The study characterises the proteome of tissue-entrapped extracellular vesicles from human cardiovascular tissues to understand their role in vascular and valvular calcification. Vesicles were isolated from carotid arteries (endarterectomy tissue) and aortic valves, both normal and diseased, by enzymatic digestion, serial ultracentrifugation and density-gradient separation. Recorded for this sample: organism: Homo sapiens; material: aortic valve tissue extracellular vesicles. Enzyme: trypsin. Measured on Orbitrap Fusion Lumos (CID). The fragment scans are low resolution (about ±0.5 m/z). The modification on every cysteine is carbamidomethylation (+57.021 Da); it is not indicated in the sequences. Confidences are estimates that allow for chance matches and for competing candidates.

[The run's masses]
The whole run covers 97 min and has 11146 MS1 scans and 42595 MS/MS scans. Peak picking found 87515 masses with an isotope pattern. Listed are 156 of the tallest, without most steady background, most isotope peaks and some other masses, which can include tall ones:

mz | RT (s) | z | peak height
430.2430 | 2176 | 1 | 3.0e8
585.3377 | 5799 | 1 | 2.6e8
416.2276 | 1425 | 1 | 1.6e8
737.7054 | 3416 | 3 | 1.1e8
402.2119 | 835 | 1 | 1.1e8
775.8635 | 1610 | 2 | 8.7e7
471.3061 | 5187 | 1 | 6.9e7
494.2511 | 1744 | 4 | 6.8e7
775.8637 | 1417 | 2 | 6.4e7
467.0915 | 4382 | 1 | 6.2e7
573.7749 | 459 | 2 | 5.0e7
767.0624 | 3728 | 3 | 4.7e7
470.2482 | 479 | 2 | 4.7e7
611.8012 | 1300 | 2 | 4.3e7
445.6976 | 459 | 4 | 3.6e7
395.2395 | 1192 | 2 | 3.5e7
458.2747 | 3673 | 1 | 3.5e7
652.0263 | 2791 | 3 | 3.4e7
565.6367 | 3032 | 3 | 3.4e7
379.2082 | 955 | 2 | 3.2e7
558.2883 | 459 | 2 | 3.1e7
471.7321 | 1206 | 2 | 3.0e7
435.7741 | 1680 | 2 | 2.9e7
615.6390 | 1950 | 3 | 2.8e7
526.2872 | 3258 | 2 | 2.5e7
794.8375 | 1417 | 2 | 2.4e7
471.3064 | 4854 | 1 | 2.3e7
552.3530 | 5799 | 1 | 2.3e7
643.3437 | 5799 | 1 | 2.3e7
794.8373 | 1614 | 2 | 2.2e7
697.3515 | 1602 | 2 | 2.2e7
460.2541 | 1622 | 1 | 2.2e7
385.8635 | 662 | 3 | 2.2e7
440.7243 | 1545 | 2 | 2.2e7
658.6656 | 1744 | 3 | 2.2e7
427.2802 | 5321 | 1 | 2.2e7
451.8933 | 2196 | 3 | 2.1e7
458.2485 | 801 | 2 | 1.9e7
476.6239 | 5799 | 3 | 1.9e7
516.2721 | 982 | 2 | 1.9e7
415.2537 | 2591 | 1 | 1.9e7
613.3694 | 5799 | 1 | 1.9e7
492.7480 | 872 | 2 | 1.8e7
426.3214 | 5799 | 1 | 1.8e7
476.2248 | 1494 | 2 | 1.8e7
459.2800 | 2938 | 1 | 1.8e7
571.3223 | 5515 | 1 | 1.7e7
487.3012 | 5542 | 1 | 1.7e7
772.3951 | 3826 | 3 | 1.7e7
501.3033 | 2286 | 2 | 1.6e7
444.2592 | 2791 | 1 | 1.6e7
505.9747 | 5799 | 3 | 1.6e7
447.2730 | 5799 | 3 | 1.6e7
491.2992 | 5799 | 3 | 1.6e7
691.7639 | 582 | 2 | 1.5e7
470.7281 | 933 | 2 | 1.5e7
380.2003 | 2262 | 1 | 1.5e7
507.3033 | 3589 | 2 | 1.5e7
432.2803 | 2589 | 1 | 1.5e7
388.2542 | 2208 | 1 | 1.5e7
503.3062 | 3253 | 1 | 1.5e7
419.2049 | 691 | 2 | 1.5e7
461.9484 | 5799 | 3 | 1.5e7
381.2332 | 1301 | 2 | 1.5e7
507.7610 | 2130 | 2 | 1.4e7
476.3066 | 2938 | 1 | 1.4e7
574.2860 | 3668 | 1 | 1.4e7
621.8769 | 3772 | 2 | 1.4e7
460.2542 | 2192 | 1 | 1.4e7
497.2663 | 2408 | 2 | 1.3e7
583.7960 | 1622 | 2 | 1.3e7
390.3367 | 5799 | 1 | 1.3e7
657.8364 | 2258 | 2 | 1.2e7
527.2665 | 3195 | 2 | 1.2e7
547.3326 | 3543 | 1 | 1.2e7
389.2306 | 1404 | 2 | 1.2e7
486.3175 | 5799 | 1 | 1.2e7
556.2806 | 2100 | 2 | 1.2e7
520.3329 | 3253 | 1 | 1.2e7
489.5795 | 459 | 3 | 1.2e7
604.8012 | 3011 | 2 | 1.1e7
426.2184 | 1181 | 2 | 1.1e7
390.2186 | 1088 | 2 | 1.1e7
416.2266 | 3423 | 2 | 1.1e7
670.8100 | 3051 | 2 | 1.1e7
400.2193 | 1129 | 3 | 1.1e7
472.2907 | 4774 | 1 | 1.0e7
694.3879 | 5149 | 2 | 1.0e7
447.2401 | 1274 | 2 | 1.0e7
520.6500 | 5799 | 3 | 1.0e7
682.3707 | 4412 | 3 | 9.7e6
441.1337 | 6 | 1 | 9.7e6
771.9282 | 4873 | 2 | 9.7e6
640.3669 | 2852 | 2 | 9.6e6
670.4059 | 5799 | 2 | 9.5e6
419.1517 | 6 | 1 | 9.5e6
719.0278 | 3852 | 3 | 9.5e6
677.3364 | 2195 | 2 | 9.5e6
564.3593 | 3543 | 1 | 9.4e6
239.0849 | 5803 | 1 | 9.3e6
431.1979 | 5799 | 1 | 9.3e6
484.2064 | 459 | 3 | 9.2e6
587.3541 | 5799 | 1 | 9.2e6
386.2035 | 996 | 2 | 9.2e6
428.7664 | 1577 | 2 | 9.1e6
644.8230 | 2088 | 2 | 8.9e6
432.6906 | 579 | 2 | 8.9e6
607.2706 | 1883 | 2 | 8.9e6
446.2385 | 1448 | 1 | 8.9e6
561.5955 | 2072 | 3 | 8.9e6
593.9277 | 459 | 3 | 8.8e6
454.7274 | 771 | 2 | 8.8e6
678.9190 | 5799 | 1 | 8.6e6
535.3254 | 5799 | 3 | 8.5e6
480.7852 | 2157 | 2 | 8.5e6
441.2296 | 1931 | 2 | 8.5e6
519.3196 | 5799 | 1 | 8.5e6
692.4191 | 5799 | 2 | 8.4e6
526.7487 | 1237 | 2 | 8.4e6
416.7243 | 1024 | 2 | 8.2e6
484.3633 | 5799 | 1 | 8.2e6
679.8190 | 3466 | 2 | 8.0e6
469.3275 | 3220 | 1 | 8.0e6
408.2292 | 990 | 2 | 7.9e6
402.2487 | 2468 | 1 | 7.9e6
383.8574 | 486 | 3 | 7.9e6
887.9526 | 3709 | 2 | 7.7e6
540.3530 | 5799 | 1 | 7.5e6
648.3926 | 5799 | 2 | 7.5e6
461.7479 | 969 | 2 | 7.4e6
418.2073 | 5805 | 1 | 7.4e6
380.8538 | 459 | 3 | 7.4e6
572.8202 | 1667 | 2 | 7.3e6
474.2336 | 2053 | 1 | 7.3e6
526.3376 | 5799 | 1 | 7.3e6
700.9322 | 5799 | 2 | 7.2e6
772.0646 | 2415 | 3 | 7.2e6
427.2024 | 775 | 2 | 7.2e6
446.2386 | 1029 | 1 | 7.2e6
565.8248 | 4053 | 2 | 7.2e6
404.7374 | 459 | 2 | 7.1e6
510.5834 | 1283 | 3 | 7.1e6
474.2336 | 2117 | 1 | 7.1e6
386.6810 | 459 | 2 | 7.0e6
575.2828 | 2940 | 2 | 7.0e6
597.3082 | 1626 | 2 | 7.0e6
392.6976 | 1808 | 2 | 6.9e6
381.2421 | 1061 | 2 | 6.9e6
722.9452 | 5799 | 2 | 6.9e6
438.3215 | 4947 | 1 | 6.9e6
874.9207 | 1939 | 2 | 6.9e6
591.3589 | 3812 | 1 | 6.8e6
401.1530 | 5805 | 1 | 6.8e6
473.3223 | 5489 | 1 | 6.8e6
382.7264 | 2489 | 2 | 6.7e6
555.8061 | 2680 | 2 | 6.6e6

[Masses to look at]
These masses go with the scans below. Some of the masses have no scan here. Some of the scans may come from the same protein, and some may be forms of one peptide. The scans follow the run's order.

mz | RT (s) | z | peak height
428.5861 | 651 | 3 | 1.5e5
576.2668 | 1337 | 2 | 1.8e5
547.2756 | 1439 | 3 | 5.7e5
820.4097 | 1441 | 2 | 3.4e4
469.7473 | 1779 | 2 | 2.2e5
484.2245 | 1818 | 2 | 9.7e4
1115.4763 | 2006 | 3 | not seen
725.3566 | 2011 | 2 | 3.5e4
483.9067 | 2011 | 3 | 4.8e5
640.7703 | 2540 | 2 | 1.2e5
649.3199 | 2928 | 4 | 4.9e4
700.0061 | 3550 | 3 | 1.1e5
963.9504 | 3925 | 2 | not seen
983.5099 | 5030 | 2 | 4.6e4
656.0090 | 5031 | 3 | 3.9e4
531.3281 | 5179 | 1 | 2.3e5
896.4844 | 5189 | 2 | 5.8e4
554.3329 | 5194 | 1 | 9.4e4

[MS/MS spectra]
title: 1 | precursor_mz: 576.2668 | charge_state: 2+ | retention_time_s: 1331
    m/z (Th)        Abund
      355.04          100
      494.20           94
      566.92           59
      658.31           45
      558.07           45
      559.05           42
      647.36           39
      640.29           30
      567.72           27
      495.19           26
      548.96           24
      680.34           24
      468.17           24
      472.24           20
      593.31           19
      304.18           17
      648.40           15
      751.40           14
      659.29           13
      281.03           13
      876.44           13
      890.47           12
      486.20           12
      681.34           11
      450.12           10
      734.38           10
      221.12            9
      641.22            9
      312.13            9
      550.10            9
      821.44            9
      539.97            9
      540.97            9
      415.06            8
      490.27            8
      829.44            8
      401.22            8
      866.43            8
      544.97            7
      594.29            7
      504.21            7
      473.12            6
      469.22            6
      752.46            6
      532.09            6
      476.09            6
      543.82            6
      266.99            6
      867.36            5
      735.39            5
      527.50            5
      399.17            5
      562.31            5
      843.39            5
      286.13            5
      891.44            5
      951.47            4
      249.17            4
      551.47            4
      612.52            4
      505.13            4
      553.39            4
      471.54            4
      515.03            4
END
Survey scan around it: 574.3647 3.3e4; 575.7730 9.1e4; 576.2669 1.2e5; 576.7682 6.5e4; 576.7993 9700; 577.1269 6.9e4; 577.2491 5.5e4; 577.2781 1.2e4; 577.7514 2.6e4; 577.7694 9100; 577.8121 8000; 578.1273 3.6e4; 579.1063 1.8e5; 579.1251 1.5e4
Call: GDLDASVPSM[+31.9898]K (85%)
Fragment ions: 286.13: b3, 401.22: b4, 472.24: b5, 473.12: b5 13C, 490.27: y9^2+, 494.20: y4, 495.19: y4 13C, 566.92: p-18^2+, 593.31: y5, 594.29: y5 13C, 640.29: b7-18, 641.22: b7-18 13C, 658.31: b7, 659.29: b7 13C, 680.34: y6, 681.34: y6 13C, 734.38: y7-17, 735.39: y7-17 13C, 751.40: y7, 752.46: y7 13C, 866.43: y8, 867.36: y8 13C

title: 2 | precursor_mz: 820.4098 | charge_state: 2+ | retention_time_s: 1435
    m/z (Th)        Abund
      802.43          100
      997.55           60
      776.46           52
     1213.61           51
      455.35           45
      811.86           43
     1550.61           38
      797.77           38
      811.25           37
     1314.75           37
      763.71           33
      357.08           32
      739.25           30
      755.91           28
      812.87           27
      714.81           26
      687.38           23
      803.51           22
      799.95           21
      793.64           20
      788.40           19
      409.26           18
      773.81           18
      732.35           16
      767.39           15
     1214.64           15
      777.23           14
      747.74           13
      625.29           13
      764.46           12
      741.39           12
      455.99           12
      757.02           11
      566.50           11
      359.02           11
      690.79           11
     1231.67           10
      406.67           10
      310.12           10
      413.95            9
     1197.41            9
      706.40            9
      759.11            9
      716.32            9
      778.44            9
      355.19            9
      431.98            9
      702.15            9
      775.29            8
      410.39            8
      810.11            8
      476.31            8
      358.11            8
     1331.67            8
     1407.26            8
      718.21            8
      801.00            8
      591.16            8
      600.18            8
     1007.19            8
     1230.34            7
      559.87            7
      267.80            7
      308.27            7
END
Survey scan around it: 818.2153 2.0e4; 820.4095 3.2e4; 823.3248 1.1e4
Call: NPNTSEPQHLLVM[+31.9898]K (85%)
Fragment ions: 308.27: b3-18, 310.12: y2, 409.26: y3, 559.87: b10^2+, 625.29: b6-18, 714.81: y12^2+, 763.71: y13^2+, 811.86: p-18^2+, 997.55: y8, 1213.61: y10, 1231.67: b11, 1314.75: y11

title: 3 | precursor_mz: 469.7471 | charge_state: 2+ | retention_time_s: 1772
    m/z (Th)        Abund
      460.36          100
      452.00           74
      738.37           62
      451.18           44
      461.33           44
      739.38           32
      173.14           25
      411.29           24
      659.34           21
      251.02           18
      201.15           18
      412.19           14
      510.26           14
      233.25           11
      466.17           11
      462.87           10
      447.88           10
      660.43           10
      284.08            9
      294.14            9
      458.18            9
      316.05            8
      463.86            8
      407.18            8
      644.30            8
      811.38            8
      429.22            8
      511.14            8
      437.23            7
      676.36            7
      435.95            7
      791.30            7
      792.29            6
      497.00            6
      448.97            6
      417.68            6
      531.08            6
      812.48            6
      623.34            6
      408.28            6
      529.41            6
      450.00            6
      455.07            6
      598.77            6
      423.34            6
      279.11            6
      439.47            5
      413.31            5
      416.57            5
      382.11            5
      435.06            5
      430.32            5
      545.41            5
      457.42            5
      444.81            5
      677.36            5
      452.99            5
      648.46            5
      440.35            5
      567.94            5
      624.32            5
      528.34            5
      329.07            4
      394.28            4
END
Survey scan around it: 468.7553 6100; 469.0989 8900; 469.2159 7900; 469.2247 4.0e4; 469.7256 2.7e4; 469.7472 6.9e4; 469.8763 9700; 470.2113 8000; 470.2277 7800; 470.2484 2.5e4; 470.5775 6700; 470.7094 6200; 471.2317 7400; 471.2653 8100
Call: SLDLVTM[+31.9898]K (85%)
Fragment ions: 173.14: a2, 201.15: b2, 316.05: b3, 411.29: y3, 429.22: b4, 460.36: p-18^2+, 510.26: y4, 528.34: b5, 623.34: y5, 738.37: y6, 739.38: y6 13C

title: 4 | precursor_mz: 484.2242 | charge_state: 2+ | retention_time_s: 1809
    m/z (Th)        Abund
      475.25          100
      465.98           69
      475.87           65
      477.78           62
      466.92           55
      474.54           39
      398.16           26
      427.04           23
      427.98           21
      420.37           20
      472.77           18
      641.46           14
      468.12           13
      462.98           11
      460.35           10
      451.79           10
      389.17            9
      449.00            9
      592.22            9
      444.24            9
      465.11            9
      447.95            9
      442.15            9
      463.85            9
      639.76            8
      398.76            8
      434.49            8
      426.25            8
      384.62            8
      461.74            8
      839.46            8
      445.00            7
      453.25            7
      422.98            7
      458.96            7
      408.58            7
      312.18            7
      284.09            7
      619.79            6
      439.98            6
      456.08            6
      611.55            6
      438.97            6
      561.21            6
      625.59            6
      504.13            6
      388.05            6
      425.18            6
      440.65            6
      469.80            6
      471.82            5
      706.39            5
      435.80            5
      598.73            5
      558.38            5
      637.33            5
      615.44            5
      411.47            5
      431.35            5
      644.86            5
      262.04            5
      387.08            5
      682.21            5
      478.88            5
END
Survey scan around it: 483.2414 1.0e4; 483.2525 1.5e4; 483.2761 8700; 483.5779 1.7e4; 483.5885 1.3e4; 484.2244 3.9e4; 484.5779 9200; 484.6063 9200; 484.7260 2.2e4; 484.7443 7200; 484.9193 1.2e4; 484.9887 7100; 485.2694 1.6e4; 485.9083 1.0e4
Call: no reliable match

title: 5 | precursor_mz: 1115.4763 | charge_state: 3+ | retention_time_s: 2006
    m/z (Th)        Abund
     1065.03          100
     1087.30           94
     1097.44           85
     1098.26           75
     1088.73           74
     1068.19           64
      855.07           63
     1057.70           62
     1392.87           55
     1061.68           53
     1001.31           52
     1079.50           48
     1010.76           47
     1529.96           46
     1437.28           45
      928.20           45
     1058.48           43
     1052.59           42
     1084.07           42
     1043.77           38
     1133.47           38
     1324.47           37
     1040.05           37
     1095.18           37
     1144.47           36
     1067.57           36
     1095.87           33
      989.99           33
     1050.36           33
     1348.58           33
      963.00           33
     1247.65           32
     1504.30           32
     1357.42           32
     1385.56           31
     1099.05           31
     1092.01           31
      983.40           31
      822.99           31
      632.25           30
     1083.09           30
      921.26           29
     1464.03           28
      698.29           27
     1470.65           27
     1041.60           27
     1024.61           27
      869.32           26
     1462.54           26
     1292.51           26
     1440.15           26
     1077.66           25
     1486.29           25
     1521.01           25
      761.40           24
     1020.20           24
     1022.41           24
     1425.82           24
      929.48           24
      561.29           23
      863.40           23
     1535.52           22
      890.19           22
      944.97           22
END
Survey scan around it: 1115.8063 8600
Call: TAM[+31.9898]STPHVAEPAENEQDEQDENGAEASADLR (30%)
Fragment ions: 561.29: y5, 632.25: y6, 761.40: y7, 863.40: b16^2+, 921.26: b17^2+, 1095.87: y20^2+, 1144.47: y21^2+, 1247.65: y12, 1292.51: b24^2+, 1357.42: b25^2+, 1392.87: b26^2+, 1462.54: b28-18^2+

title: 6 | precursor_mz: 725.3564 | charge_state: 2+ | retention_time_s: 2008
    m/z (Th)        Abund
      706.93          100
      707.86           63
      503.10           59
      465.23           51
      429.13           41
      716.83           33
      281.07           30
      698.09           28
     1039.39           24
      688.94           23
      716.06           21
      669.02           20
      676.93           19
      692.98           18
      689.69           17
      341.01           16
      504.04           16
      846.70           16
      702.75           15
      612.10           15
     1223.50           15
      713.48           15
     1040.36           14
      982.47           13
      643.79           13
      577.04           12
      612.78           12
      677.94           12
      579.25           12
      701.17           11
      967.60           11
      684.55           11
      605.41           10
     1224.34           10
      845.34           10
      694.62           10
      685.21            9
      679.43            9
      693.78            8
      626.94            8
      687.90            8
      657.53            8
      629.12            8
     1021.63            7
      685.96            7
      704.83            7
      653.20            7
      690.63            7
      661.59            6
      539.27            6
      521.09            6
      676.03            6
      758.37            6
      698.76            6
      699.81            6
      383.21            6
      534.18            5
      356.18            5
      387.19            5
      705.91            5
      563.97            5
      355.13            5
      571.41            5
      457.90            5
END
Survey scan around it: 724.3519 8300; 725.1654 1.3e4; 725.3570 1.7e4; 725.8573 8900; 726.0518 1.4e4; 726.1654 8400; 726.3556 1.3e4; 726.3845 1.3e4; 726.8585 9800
Call: IIALGHSGFEM[+31.9898]DK (85%)
Fragment ions: 383.21: a4, 577.04: y10^2+, 605.41: b6, 669.02: y12^2+, 701.17: y5, 758.37: y6, 845.34: y7, 982.47: y8, 1039.39: y9, 1040.36: y9 13C, 1223.50: y11, 1224.34: y11 13C

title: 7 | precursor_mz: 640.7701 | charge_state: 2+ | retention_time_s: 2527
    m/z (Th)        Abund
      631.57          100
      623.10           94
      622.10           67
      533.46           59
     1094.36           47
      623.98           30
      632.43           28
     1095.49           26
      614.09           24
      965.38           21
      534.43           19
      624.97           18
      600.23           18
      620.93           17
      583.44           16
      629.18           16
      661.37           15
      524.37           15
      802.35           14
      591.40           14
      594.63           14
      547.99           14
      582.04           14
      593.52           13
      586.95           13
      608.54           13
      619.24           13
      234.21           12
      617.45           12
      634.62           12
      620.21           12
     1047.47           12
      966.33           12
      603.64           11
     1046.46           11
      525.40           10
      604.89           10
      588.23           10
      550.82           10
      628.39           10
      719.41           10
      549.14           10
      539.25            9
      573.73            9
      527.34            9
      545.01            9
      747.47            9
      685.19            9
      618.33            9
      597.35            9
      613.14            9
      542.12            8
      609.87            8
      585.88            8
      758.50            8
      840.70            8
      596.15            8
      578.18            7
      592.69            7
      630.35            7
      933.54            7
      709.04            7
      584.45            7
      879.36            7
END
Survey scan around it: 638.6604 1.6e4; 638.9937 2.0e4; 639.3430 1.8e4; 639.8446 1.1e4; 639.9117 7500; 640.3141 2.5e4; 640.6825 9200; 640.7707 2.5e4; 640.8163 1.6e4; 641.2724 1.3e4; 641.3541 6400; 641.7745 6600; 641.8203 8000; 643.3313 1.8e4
Call: SVEYDYFDDK (99%)
Fragment ions: 524.37: y4, 547.99: y8^2+, 597.35: y9^2+, 631.57: p-18^2+, 802.35: y6, 965.38: y7, 966.33: y7 13C, 1094.36: y8, 1095.49: y8 13C

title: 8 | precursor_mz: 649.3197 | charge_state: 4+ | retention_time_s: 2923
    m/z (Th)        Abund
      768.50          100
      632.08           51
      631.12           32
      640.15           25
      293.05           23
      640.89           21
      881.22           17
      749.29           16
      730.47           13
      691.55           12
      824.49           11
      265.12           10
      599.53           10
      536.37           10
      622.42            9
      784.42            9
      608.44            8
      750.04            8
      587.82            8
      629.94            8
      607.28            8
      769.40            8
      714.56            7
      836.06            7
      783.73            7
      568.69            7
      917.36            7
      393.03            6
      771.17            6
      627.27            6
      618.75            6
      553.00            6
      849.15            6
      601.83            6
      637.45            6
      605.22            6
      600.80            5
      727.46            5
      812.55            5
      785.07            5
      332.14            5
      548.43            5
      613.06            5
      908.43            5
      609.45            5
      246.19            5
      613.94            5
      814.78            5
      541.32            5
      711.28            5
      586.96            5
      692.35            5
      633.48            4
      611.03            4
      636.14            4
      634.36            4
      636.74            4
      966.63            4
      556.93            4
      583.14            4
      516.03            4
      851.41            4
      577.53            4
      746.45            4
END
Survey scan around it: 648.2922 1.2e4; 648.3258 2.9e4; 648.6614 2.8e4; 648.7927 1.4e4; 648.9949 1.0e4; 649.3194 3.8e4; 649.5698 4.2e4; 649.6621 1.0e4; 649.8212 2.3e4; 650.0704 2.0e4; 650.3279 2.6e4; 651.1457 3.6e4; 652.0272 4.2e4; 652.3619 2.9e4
Call: unidentified

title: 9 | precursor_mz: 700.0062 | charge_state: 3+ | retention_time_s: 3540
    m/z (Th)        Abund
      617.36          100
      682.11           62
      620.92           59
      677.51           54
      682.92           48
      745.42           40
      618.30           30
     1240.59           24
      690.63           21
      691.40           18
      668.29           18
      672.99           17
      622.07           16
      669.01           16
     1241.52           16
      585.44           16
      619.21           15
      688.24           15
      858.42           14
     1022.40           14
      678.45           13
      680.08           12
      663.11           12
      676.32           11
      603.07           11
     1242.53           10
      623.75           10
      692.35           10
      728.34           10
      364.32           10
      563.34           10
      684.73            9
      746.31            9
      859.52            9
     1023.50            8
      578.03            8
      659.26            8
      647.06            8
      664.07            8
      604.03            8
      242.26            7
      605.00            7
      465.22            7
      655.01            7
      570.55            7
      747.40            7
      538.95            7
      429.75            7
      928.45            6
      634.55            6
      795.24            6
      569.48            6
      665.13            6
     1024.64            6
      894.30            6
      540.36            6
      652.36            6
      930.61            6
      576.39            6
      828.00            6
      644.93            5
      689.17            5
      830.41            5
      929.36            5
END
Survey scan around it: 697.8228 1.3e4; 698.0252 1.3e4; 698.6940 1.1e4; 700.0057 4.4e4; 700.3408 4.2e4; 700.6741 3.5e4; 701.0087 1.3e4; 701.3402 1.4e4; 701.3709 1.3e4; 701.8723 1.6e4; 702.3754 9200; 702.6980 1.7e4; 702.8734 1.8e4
Call: no peptide assigned

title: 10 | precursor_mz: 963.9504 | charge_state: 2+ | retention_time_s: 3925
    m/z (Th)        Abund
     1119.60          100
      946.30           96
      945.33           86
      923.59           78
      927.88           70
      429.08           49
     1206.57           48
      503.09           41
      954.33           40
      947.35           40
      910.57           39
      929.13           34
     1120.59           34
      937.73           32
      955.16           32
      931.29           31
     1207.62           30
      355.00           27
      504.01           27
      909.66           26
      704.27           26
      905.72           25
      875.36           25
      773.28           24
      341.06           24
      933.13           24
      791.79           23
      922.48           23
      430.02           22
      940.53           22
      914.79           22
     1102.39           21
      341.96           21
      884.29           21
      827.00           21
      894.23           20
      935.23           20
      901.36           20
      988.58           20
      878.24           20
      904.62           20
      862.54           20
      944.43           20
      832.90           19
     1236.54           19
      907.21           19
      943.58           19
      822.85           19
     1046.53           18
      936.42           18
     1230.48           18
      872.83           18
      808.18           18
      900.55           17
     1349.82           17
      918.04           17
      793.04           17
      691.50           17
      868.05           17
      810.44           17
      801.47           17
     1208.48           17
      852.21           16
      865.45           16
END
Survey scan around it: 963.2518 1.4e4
Call: GPAFNM[+31.9898]ASPESDFGINLK (40%)
Fragment ions: 691.50: y6, 704.27: b7-17, 808.18: b8, 1119.60: y10, 1120.59: y10 13C, 1206.57: y11, 1207.62: y11 13C, 1236.54: b12

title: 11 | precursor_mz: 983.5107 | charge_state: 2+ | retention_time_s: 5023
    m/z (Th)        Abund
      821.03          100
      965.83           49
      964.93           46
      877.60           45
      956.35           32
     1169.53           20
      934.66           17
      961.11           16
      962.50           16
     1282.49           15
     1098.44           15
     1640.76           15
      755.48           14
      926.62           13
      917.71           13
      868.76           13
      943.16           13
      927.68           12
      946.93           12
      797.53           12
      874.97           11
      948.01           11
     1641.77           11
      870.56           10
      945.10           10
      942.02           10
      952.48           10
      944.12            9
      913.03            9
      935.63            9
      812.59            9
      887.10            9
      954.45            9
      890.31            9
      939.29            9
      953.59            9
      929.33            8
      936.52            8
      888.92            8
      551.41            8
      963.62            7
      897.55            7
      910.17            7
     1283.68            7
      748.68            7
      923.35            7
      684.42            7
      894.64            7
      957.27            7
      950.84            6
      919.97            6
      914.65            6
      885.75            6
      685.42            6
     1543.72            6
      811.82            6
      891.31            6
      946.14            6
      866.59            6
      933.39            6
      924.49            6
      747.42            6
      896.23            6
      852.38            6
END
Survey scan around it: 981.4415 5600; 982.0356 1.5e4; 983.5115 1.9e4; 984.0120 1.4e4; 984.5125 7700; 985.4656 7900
Call: VILPNFLANGGDGFQM[+31.9898]IK (85%)
Fragment ions: 551.41: y4, 684.42: b6, 755.48: y6, 797.53: b7, 821.03: y15^2+, 852.38: y7-18, 868.76: b8, 870.56: y7, 877.60: y16^2+, 1098.44: y10, 1169.53: y11, 1282.49: y12, 1283.68: y12 13C, 1640.76: y15, 1641.77: y15 13C

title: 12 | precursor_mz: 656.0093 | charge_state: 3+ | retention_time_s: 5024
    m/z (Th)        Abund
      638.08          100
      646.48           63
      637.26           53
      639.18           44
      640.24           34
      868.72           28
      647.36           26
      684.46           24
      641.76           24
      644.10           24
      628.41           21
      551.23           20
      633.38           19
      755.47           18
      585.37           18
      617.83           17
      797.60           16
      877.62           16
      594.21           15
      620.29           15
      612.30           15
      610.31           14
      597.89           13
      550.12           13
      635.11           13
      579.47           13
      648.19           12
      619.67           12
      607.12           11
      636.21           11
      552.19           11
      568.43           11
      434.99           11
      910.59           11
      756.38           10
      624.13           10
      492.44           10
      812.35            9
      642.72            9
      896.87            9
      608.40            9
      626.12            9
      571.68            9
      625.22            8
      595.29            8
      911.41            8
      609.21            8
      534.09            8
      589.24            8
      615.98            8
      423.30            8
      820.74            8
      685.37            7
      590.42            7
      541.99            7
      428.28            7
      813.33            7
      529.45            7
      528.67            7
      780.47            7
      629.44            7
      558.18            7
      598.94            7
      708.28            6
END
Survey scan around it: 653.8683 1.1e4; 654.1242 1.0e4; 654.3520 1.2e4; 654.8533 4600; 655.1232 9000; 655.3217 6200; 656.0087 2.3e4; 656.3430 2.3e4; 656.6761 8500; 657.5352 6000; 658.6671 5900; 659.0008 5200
Same neutral mass as scan 11, at another charge and at about the same time. Shared peaks include that scan's b6, b7, y6 and y16^2+.
Call: VILPNFLANGGDGFQM[+31.9898]IK (85%)
Fragment ions: 550.12: y10^2+, 585.37: y11^2+, 635.11: b13^2+, 684.46: b6, 685.37: b6 13C, 755.47: y6, 756.38: y6 13C, 780.47: b7-17, 797.60: b7, 877.62: y16^2+, 910.59: b17^2+

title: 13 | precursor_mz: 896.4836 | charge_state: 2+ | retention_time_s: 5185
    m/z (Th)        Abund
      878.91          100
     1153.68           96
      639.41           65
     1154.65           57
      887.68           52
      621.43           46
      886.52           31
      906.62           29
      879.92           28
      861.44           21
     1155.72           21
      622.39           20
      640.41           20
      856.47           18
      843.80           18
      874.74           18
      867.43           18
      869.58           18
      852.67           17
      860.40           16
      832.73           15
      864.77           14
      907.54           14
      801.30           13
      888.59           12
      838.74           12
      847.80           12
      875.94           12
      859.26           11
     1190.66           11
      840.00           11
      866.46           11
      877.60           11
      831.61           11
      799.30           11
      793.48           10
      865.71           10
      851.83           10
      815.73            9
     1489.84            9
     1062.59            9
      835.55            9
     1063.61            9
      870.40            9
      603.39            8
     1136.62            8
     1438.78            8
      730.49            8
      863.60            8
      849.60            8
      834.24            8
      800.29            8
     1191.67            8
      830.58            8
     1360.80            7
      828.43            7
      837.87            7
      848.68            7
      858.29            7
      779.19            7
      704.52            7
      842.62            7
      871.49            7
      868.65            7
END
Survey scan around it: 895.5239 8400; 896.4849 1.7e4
Call: GPTVGGGLPGIGVQGLEGNL (85%)
Fragment ions: 621.43: b8-18, 622.39: b8-18 13C, 639.41: b8, 640.41: b8 13C, 730.49: y7, 793.48: b10, 869.58: y9-17, 870.40: y9-17 13C, 886.52: y9, 887.68: p-18^2+, 906.62: b11, 907.54: b11 13C, 1062.59: b13, 1136.62: y12-17, 1153.68: y12, 1154.65: y12 13C, 1190.66: b14, 1191.67: b14 13C, 1360.80: b16, 1489.84: b17

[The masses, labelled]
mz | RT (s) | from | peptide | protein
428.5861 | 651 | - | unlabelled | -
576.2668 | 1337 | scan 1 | GDLDASVPSM[+31.9898]K | AHNAK
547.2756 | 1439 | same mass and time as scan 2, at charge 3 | NPNTSEPQHLLVM[+31.9898]K | ATP1A1
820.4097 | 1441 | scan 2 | NPNTSEPQHLLVM[+31.9898]K | ATP1A1
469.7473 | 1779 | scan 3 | SLDLVTM[+31.9898]K | SEPTIN8 (or a close relative)
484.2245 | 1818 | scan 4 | unlabelled | -
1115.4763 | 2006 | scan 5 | TAM[+31.9898]STPHVAEPAENEQDEQDENGAEASADLR (only a guess) | MSN, if the peptide is right
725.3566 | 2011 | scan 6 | IIALGHSGFEM[+31.9898]DK | NT5E
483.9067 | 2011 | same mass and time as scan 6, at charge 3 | IIALGHSGFEM[+31.9898]DK | NT5E
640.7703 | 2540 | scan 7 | SVEYDYFDDK | Phage tail protein (A0A4U9RQC9)
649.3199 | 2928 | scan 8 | unlabelled | -
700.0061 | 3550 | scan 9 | unlabelled | -
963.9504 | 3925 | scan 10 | GPAFNM[+31.9898]ASPESDFGINLK (only a guess) | AHNAK, if the peptide is right
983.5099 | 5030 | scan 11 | VILPNFLANGGDGFQM[+31.9898]IK | NT5E
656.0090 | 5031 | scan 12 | VILPNFLANGGDGFQM[+31.9898]IK | NT5E
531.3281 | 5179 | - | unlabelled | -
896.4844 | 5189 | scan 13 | GPTVGGGLPGIGVQGLEGNL | AHNAK
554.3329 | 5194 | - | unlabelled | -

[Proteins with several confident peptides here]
- Scans 1 and 13: 2 peptides of Neuroblast differentiation-associated protein AHNAK (AHNAK, Q09666). These scans cover residues 5313-5323 and 5473-5492 of its 5890 residues. Scan 10 may belong here too.
- Scans 6, 11 and 12: 2 peptides of 5'-nucleotidase (NT5E, P21589). These scans cover residues 215-227 and 495-512 of its 574 residues.